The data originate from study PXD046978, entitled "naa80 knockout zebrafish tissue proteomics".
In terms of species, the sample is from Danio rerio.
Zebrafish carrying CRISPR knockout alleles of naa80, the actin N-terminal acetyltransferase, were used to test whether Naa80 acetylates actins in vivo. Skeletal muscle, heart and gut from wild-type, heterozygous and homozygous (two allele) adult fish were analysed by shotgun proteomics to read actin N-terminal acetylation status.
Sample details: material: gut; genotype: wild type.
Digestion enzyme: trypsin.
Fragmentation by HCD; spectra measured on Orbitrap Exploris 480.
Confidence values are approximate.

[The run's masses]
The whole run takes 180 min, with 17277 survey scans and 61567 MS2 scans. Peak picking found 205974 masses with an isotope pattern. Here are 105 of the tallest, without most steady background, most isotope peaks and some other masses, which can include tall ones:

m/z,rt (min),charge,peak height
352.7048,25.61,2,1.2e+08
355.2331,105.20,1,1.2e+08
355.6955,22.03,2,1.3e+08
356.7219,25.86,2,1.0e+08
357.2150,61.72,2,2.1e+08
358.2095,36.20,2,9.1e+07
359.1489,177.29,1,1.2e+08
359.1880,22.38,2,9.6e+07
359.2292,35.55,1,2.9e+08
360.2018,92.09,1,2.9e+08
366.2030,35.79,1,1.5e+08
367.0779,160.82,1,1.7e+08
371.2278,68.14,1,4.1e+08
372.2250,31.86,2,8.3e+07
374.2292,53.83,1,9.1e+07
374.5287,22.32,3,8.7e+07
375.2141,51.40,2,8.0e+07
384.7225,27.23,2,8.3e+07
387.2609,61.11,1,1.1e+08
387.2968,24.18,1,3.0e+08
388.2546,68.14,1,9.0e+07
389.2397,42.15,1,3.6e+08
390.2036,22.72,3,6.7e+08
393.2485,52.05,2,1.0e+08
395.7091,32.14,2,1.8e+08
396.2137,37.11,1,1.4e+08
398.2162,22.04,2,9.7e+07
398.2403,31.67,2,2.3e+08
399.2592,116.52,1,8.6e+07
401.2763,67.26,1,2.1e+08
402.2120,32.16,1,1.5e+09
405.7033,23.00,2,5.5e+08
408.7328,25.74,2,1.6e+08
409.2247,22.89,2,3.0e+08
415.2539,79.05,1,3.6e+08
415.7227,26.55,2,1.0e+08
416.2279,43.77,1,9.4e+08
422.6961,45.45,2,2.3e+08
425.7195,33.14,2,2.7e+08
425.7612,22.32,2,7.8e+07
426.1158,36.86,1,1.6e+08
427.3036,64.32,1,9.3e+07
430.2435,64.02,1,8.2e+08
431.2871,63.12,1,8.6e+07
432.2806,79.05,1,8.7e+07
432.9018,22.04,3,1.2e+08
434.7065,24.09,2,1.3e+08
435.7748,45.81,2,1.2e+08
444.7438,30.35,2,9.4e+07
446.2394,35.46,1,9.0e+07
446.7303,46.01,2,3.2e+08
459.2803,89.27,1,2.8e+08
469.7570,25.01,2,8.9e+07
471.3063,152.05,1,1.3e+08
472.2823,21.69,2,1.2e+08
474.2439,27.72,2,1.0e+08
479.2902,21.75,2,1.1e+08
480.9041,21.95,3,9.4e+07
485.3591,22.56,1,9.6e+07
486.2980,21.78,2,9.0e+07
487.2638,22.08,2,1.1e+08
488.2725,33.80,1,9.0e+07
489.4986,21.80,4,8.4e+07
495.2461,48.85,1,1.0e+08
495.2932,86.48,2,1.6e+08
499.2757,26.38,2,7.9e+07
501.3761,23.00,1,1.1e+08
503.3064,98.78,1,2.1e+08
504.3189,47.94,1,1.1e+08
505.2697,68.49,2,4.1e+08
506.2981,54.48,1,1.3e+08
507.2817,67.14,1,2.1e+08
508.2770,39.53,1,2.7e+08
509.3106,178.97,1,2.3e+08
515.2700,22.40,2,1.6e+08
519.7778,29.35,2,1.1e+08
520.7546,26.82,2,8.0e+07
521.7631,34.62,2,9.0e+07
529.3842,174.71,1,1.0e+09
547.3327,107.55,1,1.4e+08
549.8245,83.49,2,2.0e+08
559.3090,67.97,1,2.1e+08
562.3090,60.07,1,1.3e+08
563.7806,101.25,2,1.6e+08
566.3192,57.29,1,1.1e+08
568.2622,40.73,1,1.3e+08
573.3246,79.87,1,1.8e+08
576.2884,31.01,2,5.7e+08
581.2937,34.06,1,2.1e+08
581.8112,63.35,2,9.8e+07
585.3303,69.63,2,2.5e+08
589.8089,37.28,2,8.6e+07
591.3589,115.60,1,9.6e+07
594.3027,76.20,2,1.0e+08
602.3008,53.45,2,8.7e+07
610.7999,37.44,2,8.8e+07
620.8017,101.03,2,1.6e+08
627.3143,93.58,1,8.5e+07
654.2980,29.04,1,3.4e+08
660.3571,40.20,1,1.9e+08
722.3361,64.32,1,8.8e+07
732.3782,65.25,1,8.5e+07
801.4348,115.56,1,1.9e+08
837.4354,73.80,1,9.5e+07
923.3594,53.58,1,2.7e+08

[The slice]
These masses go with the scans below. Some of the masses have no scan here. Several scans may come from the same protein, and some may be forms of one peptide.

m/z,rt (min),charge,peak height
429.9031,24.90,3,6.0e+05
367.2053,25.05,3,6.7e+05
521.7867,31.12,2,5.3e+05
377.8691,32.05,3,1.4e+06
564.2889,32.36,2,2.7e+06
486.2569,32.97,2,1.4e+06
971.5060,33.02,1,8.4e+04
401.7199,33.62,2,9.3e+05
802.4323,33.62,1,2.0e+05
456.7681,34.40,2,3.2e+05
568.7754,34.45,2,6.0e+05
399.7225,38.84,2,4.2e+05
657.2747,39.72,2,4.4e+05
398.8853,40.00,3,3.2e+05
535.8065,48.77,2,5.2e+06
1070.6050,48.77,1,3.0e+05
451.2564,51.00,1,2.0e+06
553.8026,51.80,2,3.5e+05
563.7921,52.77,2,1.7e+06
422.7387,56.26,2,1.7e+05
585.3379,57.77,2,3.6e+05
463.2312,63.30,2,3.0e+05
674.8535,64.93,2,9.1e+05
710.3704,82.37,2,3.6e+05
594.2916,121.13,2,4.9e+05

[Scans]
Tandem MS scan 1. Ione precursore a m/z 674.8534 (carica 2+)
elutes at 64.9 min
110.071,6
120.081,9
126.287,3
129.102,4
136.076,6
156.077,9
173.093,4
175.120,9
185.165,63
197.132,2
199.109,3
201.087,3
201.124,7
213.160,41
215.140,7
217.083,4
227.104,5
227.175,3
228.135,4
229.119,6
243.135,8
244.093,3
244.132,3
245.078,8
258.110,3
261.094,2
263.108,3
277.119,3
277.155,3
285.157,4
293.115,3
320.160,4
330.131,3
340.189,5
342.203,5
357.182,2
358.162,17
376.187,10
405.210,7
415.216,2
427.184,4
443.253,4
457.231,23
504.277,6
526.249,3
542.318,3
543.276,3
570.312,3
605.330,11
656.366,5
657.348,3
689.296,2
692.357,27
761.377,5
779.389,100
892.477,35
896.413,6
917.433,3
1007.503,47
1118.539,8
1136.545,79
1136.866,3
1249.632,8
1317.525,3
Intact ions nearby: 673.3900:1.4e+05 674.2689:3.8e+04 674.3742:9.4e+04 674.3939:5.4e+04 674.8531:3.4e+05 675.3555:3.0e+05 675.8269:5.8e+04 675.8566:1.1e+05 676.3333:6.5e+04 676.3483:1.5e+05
Best candidate: VLEDISSTVTER
Conf.: confident, 99%
Other candidates: nothing close
From: Urocanate hydratase (uroc1, B3DJ54)
Matched peaks: y1 = 175.120; y3 = 405.210; y4 = 504.277; y5 = 605.330; y6 = 692.357; y7 = 779.389; y8 = 892.477; y9 = 1007.503; y10 = 1136.545; y11 = 1249.632; b2 = 213.160; b3 = 342.203; b4 = 457.231; b5 = 570.312; b6 = 657.348; y7-H2O = 761.377; y10-H2O = 1118.539; a2 = 185.165; a5 = 542.318; internal IS = 201.124; internal LE-CO = 215.140; internal ED-CO = 217.083; internal DI = 229.119; internal LE = 243.135; internal ED = 245.078; internal LED = 358.162

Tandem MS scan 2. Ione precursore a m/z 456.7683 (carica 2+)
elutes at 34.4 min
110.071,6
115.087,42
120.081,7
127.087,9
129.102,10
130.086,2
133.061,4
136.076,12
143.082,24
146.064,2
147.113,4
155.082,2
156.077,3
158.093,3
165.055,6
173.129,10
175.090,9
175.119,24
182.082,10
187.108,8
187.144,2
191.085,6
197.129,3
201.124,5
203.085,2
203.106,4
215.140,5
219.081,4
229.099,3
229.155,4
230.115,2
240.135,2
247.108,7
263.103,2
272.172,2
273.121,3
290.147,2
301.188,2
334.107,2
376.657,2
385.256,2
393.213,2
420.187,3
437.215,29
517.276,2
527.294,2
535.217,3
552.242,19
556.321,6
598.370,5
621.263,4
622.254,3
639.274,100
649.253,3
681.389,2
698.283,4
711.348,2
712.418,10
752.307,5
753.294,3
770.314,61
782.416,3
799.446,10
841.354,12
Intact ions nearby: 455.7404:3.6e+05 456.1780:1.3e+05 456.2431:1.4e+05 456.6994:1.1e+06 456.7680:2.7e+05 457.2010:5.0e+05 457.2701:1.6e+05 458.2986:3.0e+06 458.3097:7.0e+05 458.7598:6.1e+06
Best candidate: ISNGGVLPR
Conf.: fairly confident, 85%
Other candidates: anything else [doubtful, 15%]
From: Core histone macro-H2A.2 isoform X1 (macroh2a2, A0AC58H129)
Matched peaks: y1 = 175.119; y2 = 272.172; y3 = 385.256; y6 = 598.370; y7 = 712.418; y8 = 799.446; b2 = 201.124; y1-NH3 = 158.093; y8-NH3 = 782.416; a2 = 173.129

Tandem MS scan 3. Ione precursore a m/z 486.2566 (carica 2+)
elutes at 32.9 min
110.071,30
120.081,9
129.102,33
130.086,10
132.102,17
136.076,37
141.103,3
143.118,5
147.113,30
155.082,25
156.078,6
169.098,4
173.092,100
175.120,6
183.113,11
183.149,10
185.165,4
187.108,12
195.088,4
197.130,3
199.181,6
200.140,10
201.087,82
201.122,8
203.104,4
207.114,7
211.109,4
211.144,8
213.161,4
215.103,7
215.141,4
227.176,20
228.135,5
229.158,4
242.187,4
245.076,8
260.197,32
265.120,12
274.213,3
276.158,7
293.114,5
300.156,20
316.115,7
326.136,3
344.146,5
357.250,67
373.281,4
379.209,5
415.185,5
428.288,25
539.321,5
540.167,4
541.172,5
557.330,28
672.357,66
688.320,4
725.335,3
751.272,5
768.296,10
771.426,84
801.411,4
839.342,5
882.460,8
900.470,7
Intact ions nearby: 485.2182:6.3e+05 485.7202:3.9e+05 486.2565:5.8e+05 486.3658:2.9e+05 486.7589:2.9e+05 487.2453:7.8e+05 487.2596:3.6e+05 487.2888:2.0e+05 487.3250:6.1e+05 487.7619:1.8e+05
Best candidate: AEVDEAPLK
Conf.: confident, 99%
Other candidates: nothing close
From: Urocanate hydratase (uroc1, B3DJ54)
Matched peaks: y1 = 147.113; y2 = 260.197; y3 = 357.250; y4 = 428.288; y5 = 557.330; y6 = 672.357; y7 = 771.426; y8 = 900.470; b2 = 201.087; b3 = 300.156; b4 = 415.185; y1-H2O = 129.102; y1-NH3 = 130.086; y2-H2O = 242.187; y5-H2O = 539.321; y8-H2O = 882.460; a2 = 173.092; internal AP-CO = 141.103; internal AP = 169.098; internal PL-CO = 183.149; internal VD-CO = 187.108; internal PL = 211.144; internal VD = 215.103; internal DE = 245.076; internal DEA = 316.115; internal EVD-H2O = 326.136; internal EVD = 344.146

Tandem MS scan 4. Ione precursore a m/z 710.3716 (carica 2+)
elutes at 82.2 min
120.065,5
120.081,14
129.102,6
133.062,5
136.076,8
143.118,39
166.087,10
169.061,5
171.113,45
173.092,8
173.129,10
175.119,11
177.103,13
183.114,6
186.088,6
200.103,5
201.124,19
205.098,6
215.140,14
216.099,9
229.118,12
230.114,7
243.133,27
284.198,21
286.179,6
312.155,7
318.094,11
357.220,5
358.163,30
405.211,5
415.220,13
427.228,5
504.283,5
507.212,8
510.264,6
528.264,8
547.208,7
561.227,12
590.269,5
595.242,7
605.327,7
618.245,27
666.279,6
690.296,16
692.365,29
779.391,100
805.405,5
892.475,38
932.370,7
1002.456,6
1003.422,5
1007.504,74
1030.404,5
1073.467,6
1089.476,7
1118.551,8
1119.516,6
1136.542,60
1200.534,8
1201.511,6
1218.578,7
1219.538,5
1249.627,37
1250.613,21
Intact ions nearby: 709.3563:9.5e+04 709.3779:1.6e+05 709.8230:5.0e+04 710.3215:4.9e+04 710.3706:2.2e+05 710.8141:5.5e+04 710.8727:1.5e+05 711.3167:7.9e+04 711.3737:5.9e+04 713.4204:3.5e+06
Compared with scan 1, this peptide measures about 71.04 Da heavier. The peaks in common include scan 1's y4, y5, y6, y7, y8, y9, y10 and y11. Shifted by that mass: that scan's b2 to 284.198 (b3 here), b4 to 528.264 (b5 here).
Best candidate: AVLEDISSTVTER
Conf.: confident, 99%
Other candidates: nothing close
From: Urocanate hydratase (uroc1, B3DJ54)
Matched peaks: y1 = 175.119; y3 = 405.211; y4 = 504.283; y5 = 605.327; y6 = 692.365; y7 = 779.391; y8 = 892.475; y9 = 1007.504; y10 = 1136.542; y11 = 1249.627; b2 = 171.113; b3 = 284.198; b5 = 528.264; y10-NH3 = 1119.516; a2 = 143.118; internal IS-CO = 173.129; internal IS-H2O = 183.114; internal IS = 201.124; internal LE-CO = 215.140; internal DI = 229.118; internal LE = 243.133; internal LED = 358.163

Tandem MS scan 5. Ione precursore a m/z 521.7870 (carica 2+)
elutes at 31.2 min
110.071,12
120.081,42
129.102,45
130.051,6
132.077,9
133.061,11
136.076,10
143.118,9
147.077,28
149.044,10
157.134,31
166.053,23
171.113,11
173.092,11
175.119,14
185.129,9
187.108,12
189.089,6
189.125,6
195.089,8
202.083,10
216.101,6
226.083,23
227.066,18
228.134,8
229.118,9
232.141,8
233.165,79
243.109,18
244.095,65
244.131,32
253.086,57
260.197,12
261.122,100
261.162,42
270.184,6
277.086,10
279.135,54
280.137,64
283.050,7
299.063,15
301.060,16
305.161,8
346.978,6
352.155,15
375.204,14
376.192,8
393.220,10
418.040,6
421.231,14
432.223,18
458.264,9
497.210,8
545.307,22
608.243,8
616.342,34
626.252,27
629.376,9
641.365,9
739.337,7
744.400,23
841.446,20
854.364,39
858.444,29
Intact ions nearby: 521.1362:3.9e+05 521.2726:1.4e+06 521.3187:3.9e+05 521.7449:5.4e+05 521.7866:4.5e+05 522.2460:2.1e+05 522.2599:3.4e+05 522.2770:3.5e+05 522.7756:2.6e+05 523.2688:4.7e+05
Best candidate: AINQAIAEGR
Conf.: fairly confident, 90%
Other candidates: nothing close
From: Urocanate hydratase (uroc1, B3DJ54)
Matched peaks: y1 = 175.119; y2 = 232.141; y4 = 432.223; y5 = 545.307; y6 = 616.342; y7 = 744.400; y8 = 858.444; b2 = 185.129; a2 = 157.134

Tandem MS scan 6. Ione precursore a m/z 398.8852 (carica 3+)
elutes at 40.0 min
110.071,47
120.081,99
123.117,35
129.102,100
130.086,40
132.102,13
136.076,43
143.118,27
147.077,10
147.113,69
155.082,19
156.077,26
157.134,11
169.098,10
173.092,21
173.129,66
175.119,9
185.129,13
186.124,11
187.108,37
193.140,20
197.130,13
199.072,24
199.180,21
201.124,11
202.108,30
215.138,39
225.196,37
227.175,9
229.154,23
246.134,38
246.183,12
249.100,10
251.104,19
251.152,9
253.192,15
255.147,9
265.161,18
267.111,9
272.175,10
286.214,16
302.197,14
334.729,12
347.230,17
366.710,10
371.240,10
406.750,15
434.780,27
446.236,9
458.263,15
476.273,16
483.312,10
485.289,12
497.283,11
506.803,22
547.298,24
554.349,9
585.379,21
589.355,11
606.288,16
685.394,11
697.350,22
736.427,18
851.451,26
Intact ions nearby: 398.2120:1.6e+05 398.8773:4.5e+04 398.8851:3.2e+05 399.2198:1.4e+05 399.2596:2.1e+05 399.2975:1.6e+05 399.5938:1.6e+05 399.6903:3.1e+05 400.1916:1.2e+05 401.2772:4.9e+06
Best candidate: TGGKDFLETVK
Conf.: confident, 99%
Other candidates: nothing close
From: Core histone macro-H2A.2 isoform X1 (macroh2a2, A0AC58H129)
Matched peaks: y1 = 147.113; y2 = 246.183; y3 = 347.230; y4 = 476.273; y5 = 589.355; y6 = 736.427; y7 = 851.451; y10++ = 547.298; b6 = 606.288; y1-H2O = 129.102; y1-NH3 = 130.086; y2-NH3 = 229.154; y4-H2O = 458.263; imm F = 120.081

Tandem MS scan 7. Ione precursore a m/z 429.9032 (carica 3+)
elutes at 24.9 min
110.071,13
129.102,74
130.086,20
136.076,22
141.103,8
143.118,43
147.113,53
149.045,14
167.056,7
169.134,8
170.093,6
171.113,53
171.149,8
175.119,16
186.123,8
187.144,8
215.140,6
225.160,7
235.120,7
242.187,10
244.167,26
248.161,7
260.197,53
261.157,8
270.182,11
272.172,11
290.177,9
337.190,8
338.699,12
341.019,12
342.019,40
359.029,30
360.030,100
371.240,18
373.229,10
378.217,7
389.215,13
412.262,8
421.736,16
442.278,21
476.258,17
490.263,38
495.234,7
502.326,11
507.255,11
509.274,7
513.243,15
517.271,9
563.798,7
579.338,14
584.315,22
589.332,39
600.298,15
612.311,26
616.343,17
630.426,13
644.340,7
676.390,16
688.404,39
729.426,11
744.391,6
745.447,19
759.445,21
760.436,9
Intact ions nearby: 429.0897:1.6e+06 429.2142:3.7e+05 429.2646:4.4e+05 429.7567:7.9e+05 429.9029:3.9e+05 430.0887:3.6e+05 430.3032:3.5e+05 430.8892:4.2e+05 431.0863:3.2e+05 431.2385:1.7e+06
Best candidate: GRDPSVPHAPVR
Conf.: fairly confident, 90%
Other candidates: nothing close
From: Urocanate hydratase (uroc1, B3DJ54)
Matched peaks: y1 = 175.119; y3 = 371.240; y3++ = 186.123; y4 = 442.278; y5 = 579.338; y6 = 676.390; y6++ = 338.699; b5 = 513.243; b6 = 612.311; b5-H2O = 495.234; a6 = 584.315; imm H = 110.071
Another precursor seems to contribute: VAVVTGANK, charge 2, m/z 429.76; its peaks: y1 = 147.113; b2 = 171.113; y2 = 261.157; b3 = 270.182; y4 = 389.215; y5 = 490.263; y6 = 589.332; y7 = 688.404

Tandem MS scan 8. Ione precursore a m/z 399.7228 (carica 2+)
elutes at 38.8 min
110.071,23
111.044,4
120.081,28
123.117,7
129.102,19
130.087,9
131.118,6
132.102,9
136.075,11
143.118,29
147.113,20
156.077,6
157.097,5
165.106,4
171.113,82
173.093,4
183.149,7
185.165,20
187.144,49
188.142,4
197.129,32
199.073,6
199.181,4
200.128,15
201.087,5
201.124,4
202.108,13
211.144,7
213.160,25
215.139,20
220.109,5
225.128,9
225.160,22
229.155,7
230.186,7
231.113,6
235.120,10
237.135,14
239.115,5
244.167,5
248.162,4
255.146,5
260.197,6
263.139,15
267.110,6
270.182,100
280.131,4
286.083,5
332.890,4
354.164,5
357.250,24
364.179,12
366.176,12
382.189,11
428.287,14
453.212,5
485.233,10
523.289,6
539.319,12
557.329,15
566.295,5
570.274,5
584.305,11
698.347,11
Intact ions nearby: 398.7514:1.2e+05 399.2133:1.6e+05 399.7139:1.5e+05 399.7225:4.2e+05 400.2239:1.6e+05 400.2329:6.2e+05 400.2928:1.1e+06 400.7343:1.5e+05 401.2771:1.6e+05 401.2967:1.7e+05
Best candidate: TLVHESL
Conf.: tentative, 40%
Other candidates: anything else [tentative, 60%]
From: Urocanate hydratase (uroc1, B3DJ54), if the peptide is right
Matched peaks: y1 = 132.102; y4 = 485.233; y5 = 584.305; b2 = 215.139; y2-H2O = 201.124; y5-H2O = 566.295; b2-H2O = 197.129; a2 = 187.144; imm H = 110.071

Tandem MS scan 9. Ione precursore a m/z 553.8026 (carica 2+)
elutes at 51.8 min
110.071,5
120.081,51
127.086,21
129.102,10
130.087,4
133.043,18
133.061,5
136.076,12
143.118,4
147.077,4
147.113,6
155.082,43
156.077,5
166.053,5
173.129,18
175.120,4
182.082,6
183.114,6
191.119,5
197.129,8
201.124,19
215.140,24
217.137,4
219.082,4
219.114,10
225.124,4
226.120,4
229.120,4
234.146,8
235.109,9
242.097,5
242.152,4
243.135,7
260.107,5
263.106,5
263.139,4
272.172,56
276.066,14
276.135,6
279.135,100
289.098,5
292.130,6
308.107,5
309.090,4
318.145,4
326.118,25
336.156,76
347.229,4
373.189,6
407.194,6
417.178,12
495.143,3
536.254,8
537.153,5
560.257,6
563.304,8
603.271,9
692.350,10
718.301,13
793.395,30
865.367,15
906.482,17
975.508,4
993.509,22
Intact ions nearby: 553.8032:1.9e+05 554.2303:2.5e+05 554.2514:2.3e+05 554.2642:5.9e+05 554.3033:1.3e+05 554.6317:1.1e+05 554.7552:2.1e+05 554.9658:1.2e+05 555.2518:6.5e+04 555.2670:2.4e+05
Best candidate: LSLTESEISK
Conf.: confident, 99%
Other candidates: nothing close
From: Core histone macro-H2A.2 isoform X1 (macroh2a2, A0AC58H129)
Matched peaks: y1 = 147.113; y2 = 234.146; y3 = 347.229; y5 = 563.304; y6 = 692.350; y7 = 793.395; y8 = 906.482; y9 = 993.509; b2 = 201.124; y1-H2O = 129.102; y1-NH3 = 130.087; y9-H2O = 975.508; b2-H2O = 183.114; a2 = 173.129

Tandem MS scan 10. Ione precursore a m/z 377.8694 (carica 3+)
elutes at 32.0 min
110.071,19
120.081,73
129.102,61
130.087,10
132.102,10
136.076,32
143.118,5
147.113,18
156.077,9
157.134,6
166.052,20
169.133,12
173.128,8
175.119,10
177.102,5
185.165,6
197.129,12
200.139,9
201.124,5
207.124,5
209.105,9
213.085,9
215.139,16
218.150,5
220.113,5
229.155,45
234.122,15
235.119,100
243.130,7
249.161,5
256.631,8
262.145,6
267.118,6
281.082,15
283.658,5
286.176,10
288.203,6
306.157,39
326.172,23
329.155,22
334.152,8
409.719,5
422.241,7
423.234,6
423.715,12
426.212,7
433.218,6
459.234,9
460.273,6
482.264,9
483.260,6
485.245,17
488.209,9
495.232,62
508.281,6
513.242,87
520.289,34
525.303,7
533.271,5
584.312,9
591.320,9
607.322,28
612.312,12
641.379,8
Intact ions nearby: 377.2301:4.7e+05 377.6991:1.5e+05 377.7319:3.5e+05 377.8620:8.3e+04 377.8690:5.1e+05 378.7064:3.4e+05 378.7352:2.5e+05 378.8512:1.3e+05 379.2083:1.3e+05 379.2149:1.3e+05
Relative to scan 7, this peptide measures about 156.10 Da lighter. The peaks in common include that scan's b5 and b6. Moved by the same mass: scan 7's y3 to 215.139 (y2 here), y4 to 286.176 (y3 here), y5 to 423.234 (y4 here), y6 to 520.289 (y5 here).
Best candidate: GRDPSVPHAPV
Conf.: confident, 99%
Other candidates: nothing close
From: Urocanate hydratase (uroc1, B3DJ54)
Matched peaks: y2 = 215.139; y3 = 286.176; y4 = 423.234; y5 = 520.289; b3 = 329.155; b4 = 426.212; b5 = 513.242; b6 = 612.312; b8++ = 423.715; b9++ = 459.234; y2-H2O = 197.129; b3-H2O++ = 156.077; b5-H2O = 495.232; a5 = 485.245; a6 = 584.312; internal PHA = 306.157; imm H = 110.071

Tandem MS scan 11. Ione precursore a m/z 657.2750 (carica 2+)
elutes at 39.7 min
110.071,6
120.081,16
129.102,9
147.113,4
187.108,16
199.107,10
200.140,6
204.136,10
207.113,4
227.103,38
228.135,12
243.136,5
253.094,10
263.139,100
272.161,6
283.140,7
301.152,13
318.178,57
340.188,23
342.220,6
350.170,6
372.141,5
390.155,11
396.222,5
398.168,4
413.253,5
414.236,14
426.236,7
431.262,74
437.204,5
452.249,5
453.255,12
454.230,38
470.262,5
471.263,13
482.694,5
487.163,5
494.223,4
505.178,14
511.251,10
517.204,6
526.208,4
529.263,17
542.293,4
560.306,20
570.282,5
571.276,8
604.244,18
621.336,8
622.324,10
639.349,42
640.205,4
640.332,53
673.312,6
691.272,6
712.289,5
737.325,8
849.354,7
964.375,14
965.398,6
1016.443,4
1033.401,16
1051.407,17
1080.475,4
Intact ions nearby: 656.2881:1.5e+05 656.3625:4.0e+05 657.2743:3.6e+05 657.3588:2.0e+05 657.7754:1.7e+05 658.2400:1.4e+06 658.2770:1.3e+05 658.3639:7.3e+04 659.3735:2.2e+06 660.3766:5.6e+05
Best candidate: DHHDVSGTDSPF
Conf.: confident, 99%
Other candidates: nothing close
From: Urocanate hydratase (uroc1, B3DJ54)
Matched peaks: y2 = 263.139; y3 = 350.170; b2 = 253.094; b3 = 390.155; b4 = 505.178; b5 = 604.244; b6 = 691.272; b8 = 849.354; b9 = 964.375; b9++ = 482.694; b10 = 1051.407; b10++ = 526.208; b3-H2O = 372.141; b4-H2O = 487.163; b10-H2O = 1033.401; b10-H2O++ = 517.204; imm H = 110.071; imm F = 120.081

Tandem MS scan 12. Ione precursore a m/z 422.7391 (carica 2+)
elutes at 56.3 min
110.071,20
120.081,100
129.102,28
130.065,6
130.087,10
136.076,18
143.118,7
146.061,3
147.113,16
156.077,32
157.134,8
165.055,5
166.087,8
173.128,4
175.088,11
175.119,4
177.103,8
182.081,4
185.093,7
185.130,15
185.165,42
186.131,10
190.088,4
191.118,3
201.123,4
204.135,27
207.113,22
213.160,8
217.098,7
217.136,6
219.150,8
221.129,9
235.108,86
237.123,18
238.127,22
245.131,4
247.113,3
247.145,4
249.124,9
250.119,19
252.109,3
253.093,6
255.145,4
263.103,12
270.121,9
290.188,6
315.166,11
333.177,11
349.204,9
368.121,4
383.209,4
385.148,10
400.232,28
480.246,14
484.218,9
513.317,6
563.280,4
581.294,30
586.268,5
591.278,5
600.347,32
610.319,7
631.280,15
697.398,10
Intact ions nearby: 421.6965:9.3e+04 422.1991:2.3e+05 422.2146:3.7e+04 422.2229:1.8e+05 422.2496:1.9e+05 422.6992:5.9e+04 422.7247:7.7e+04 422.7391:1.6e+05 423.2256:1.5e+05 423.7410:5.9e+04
Best candidate: FPSLPAGR
Conf.: leaning, 80%
Other candidates: anything else [doubtful, 20%]
From: Core histone macro-H2A.2 isoform X1 (macroh2a2, A0AC58H129), if the peptide is right
Matched peaks: y1 = 175.119; y4 = 400.232; y5 = 513.317; y6 = 600.347; y7 = 697.398; y7++ = 349.204; b2 = 245.131; y4-NH3 = 383.209; a2 = 217.136; imm F = 120.081

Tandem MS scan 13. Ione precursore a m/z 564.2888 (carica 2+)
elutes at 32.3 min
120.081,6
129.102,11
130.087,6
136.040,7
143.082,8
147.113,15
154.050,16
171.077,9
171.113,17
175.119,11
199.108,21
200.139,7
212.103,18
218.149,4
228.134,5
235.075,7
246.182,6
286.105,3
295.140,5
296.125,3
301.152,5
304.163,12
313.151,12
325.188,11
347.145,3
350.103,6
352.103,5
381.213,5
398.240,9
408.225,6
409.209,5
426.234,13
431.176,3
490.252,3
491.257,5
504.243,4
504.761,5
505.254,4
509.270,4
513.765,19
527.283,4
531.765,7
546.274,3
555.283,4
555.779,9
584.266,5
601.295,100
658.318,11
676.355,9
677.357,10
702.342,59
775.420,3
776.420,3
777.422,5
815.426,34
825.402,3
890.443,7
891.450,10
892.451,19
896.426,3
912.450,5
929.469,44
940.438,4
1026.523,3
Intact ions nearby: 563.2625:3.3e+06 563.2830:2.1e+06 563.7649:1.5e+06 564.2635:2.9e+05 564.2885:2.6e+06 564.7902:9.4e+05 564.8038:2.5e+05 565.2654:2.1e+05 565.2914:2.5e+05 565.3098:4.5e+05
Best candidate: TPNLTPAEER
Conf.: confident, 99%
Other candidates: nothing close
From: Urocanate hydratase (uroc1, B3DJ54)
Matched peaks: y1 = 175.119; y2 = 304.163; y4 = 504.243; y5 = 601.295; y5++ = 301.152; y6 = 702.342; y7 = 815.426; y8 = 929.469; y9 = 1026.523; y9++ = 513.765; b2 = 199.108; b3 = 313.151; b4 = 426.234; b5 = 527.283; y5-NH3 = 584.266; y8-NH3 = 912.450; y9-H2O++ = 504.761; y9-NH3++ = 505.254; b3-H2O = 295.140; b3-NH3 = 296.125; b4-H2O = 408.225; b4-NH3 = 409.209; b5-H2O = 509.270; b7-H2O = 677.357; a2 = 171.113; a4 = 398.240; precursor-H2O++ = 555.283; precursor-NH3++ = 555.779; internal NL-CO = 200.139; internal PN = 212.103; internal NL = 228.134; internal PNL = 325.188

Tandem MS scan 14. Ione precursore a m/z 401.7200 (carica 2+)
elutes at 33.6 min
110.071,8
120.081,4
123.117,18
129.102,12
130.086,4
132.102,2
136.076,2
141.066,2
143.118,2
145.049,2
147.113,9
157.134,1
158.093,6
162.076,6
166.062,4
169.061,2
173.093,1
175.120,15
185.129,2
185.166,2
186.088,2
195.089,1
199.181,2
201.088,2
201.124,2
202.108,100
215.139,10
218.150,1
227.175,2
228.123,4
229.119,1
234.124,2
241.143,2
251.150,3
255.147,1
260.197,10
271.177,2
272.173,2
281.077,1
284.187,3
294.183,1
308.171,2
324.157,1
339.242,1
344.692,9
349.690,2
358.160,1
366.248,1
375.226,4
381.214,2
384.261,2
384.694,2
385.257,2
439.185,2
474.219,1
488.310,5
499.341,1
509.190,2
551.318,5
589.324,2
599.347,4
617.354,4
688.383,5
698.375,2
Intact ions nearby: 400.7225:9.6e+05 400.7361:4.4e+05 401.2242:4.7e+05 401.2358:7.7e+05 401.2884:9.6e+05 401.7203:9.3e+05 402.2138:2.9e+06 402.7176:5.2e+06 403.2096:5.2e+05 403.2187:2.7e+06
Best candidate: NAEIDLK
Conf.: confident, 99%
Other candidates: nothing close
From: Core histone macro-H2A.2 isoform X1 (macroh2a2, A0AC58H129)
Matched peaks: y1 = 147.113; y2 = 260.197; y3 = 375.226; y4 = 488.310; y5 = 617.354; y6 = 688.383; y6++ = 344.692; b2 = 186.088; y1-H2O = 129.102; y1-NH3 = 130.086; y5-H2O = 599.347; b2-NH3 = 169.061; a2 = 158.093

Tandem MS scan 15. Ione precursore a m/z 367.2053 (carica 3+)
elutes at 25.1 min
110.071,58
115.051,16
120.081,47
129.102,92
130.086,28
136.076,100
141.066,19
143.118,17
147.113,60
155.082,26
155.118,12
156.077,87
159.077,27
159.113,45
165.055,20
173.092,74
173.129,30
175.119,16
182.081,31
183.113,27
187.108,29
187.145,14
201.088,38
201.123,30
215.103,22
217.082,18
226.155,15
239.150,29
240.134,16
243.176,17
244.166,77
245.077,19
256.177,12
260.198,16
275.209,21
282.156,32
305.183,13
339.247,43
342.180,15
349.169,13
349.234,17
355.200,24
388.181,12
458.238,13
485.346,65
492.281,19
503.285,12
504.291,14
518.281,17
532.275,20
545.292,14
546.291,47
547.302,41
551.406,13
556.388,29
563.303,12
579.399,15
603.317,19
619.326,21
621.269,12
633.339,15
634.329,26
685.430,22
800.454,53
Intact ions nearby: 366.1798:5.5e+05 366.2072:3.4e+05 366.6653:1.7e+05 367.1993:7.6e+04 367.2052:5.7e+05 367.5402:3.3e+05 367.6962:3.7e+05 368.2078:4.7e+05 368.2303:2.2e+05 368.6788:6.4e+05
Against scan 3, this peptide measures about 128.10 Da heavier. Shared peaks include that scan's b2 and y1. Shifted by that mass: scan 3's y3 to 485.346 (y4 here), y4 to 556.388 (y5 here), y5 to 685.430 (y6 here), y6 to 800.454 (y7 here).
Best candidate: AEVDEAPLKK
Conf.: confident, 99%
Other candidates: nothing close
From: Urocanate hydratase (uroc1, B3DJ54)
Matched peaks: y1 = 147.113; y2 = 275.209; y4 = 485.346; y4++ = 243.176; y5 = 556.388; y6 = 685.430; y7 = 800.454; b2 = 201.088; y1-H2O = 129.102; y1-NH3 = 130.086; a2 = 173.092

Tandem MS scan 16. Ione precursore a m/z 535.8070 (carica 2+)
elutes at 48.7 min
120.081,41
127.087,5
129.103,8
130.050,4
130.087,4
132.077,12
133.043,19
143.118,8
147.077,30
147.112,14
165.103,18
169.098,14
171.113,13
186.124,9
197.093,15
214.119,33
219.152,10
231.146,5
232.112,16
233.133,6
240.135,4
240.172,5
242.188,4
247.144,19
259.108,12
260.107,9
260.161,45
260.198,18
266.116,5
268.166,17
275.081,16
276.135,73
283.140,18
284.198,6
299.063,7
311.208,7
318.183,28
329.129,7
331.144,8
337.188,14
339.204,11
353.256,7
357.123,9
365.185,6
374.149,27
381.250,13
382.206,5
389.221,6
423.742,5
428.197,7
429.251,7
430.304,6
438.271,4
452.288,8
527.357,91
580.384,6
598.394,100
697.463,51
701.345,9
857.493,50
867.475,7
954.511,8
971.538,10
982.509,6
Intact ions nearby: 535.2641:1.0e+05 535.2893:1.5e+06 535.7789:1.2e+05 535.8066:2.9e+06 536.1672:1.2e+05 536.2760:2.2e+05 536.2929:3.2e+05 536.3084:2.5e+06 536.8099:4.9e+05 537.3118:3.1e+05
Best candidate: VNC[Carbamidomethyl]VAPGIIK
Conf.: confident, 99%
Other candidates: nothing close
From: Dehydrogenase/reductase (SDR family) member 4 (dhrs4, F1Q8N0)
Matched peaks: y1 = 147.112; y2 = 260.198; y4 = 430.304; y5 = 527.357; y6 = 598.394; y7 = 697.463; y8 = 857.493; y8++ = 429.251; y9 = 971.538; b2 = 214.119; b3 = 374.149; y1-H2O = 129.103; y1-NH3 = 130.087; y2-H2O = 242.188; y9-NH3 = 954.511; b2-NH3 = 197.093; b3-NH3 = 357.123; a2 = 186.124; internal VA-CO = 143.118; internal AP = 169.098; internal VA = 171.113; internal C[Carbamidomethyl]V-CO = 232.112; internal C[Carbamidomethyl]V = 260.107; internal VAP = 268.166; internal NC[Carbamidomethyl] = 275.081; internal GII = 284.198; internal C[Carbamidomethyl]VA = 331.144; internal APGI = 339.204; internal PGII = 381.250; internal C[Carbamidomethyl]VAP = 428.197; imm C(cam) = 133.043

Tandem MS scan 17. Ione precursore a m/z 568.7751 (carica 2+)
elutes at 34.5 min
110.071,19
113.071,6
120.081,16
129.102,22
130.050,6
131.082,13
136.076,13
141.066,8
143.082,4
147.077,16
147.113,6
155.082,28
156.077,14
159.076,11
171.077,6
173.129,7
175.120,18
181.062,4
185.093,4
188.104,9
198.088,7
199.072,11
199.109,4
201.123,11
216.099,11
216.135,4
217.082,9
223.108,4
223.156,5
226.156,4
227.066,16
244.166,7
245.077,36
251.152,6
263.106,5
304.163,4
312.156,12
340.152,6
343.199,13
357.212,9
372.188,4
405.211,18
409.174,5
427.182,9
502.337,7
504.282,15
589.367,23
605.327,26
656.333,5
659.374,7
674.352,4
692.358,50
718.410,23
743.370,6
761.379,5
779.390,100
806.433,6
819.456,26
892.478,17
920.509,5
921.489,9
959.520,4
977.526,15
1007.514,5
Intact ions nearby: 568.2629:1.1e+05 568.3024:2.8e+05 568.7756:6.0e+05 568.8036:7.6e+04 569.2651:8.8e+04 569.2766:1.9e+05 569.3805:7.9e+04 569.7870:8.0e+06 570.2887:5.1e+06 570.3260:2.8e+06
Relative to scan 1, the neutral mass is about 212.16 Da lighter. The peaks in common include that scan's y1, y3, y4, y5, y6, y7, y8 and y9. Shifted by that mass: scan 1's b4 to 245.077 (b2 here).
Best candidate: EDISSTVTER
Conf.: confident, 99%
Other candidates: nothing close
From: Urocanate hydratase (uroc1, B3DJ54)
Matched peaks: y1 = 175.120; y2 = 304.163; y3 = 405.211; y4 = 504.282; y5 = 605.327; y6 = 692.358; y7 = 779.390; y8 = 892.478; y9 = 1007.514; b2 = 245.077; y6-H2O = 674.352; y7-H2O = 761.379; b2-H2O = 227.066; b3-H2O = 340.152; b4-H2O = 427.182; a2 = 217.082; internal IS-CO = 173.129; internal IS = 201.123

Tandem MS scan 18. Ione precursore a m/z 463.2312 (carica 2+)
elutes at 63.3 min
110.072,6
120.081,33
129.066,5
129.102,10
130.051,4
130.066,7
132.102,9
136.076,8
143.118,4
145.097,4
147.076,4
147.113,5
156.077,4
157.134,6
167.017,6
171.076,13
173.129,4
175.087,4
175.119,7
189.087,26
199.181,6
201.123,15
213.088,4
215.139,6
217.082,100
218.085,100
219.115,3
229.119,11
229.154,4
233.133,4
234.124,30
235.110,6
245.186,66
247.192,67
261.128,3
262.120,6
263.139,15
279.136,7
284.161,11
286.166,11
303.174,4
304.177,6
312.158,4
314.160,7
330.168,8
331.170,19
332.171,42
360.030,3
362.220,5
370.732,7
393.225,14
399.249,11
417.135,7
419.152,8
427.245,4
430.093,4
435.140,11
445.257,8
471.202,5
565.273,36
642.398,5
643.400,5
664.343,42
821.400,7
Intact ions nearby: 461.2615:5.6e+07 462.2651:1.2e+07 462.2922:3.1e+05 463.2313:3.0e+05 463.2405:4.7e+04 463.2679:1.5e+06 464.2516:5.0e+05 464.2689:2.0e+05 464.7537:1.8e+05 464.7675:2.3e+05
Best candidate: NFVGDAFR
Conf.: tentative, 40%
Other candidates: anything else [tentative, 60%]
From: Urocanate hydratase (uroc1, B3DJ54), if the peptide is right
Matched peaks: y1 = 175.119; y3 = 393.225; y5 = 565.273; y6 = 664.343; b2 = 262.120; y2-H2O = 304.177; a2 = 234.124; imm F = 120.081

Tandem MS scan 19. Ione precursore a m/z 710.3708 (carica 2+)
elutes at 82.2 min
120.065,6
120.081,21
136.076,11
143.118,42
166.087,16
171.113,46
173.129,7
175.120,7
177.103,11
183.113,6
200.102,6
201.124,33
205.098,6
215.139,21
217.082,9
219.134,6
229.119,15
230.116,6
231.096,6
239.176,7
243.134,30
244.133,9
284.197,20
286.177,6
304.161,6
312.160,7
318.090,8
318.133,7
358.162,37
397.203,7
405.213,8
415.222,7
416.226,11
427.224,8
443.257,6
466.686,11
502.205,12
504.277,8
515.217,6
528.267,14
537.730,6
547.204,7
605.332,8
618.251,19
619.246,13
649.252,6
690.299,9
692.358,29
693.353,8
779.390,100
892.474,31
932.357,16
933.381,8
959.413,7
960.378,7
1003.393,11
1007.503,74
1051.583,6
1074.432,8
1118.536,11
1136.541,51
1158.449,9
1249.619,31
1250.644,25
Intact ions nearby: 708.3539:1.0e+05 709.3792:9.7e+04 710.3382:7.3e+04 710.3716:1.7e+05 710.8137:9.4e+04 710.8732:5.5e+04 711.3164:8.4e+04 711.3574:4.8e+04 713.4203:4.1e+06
The same precursor as scan 4 and at about the same time. Shared peaks include that scan's y4, y5, y6, y7, y8, y9, y10 and y11.
Best candidate: AVLEDISSTVTER
Conf.: confident, 99%
Other candidates: nothing close
From: Urocanate hydratase (uroc1, B3DJ54)
Matched peaks: y1 = 175.120; y2 = 304.161; y3 = 405.213; y4 = 504.277; y5 = 605.332; y6 = 692.358; y7 = 779.390; y8 = 892.474; y9 = 1007.503; y10 = 1136.541; y11 = 1249.619; b2 = 171.113; b3 = 284.197; b5 = 528.267; y10-H2O = 1118.536; a2 = 143.118; internal IS-CO = 173.129; internal IS-H2O = 183.113; internal IS = 201.124; internal LE-CO = 215.139; internal DI = 229.119; internal TE = 231.096; internal LE = 243.134; internal LED = 358.162

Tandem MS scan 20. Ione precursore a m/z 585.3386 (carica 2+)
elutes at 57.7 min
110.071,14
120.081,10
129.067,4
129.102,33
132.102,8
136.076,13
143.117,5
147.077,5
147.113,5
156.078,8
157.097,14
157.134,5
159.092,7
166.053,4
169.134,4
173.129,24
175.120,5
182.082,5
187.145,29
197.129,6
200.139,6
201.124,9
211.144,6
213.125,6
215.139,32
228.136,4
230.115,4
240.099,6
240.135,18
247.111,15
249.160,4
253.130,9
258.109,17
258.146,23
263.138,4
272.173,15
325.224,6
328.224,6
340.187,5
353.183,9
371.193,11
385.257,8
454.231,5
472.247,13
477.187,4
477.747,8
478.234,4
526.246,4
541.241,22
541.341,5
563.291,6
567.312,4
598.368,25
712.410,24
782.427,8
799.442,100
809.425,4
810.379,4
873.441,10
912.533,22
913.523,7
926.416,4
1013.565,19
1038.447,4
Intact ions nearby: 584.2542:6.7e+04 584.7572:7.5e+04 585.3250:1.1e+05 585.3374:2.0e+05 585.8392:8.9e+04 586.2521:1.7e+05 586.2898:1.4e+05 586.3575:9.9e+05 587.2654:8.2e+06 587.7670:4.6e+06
Compared with scan 2, the neutral mass is about 257.14 Da heavier. Shared peaks include that scan's y1, y2, y3, y6, y7 and y8.
Best candidate: GVTISNGGVLPR
Conf.: confident, 99%
Other candidates: nothing close
From: Core histone macro-H2A.2 isoform X1 (macroh2a2, A0AC58H129)
Matched peaks: y1 = 175.120; y2 = 272.173; y3 = 385.257; y5 = 541.341; y6 = 598.368; y7 = 712.410; y8 = 799.442; y9 = 912.533; y10 = 1013.565; b2 = 157.097; b3 = 258.146; y8-NH3 = 782.427; b3-H2O = 240.135; a2 = 129.102; internal VT-CO = 173.129; internal TI-CO = 187.145; internal TI-H2O = 197.129; internal VT = 201.124; internal LP = 211.144; internal TI = 215.139

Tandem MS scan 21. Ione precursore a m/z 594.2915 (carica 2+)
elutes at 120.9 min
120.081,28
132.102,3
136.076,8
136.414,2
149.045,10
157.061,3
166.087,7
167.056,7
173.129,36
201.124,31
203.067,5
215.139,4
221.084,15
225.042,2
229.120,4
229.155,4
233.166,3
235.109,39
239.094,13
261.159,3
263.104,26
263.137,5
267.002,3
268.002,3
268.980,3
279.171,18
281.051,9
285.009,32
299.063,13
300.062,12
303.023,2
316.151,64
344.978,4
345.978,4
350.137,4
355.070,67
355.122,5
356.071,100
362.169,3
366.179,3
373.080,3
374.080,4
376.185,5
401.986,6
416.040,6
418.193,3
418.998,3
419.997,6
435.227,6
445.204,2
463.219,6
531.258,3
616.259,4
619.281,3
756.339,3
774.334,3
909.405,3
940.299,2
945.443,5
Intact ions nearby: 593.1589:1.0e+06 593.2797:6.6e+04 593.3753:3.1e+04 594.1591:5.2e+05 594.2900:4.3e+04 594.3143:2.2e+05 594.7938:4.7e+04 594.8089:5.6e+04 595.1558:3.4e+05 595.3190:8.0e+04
Best candidate: no peptide assigned

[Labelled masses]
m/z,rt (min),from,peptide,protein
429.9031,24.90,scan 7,GRDPSVPHAPVR,uroc1
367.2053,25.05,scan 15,AEVDEAPLKK,uroc1
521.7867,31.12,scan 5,AINQAIAEGR,uroc1
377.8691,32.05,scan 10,GRDPSVPHAPV,uroc1
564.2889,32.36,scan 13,TPNLTPAEER,uroc1
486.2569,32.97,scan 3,AEVDEAPLK,uroc1
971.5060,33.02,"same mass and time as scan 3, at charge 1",AEVDEAPLK,uroc1
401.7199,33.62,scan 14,NAEIDLK,macroh2a2
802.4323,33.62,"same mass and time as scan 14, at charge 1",NAEIDLK,macroh2a2
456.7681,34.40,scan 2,ISNGGVLPR,macroh2a2
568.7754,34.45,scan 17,EDISSTVTER,uroc1
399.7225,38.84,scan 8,TLVHESL (only a guess),"uroc1, if the peptide is right"
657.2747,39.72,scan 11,DHHDVSGTDSPF,uroc1
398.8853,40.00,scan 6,TGGKDFLETVK,macroh2a2
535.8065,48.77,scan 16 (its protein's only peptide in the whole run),VNC[Carbamidomethyl]VAPGIIK,dhrs4 (rests on one peptide)
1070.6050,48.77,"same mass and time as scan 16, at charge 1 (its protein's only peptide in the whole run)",VNC[Carbamidomethyl]VAPGIIK,dhrs4 (rests on one peptide)
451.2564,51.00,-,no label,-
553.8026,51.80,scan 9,LSLTESEISK,macroh2a2
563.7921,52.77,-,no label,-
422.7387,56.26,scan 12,FPSLPAGR (uncertain),"macroh2a2, if the peptide is right"
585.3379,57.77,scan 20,GVTISNGGVLPR,macroh2a2
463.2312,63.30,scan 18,NFVGDAFR (only a guess),"uroc1, if the peptide is right"
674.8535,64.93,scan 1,VLEDISSTVTER,uroc1
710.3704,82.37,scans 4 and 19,AVLEDISSTVTER,uroc1
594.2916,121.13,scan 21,no label,-

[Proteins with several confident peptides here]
- Scans 1, 3, 4, 5, 7, 10, 11, 13, 15, 17 and 19: 10 peptides of Urocanate hydratase (uroc1, B3DJ54). These scans cover residues 21-42, 270-279, 470-482, 524-533 and 543-554 of its 675 residues. Scans 8 and 18 may belong here too.
- Scans 2, 6, 9, 14 and 20: 5 peptides of Core histone macro-H2A.2 isoform X1 (macroh2a2, A0AC58H129). These scans cover residues 97-108, 192-201, 215-221 and 231-241 of its 367 residues. Scan 12 may belong here too.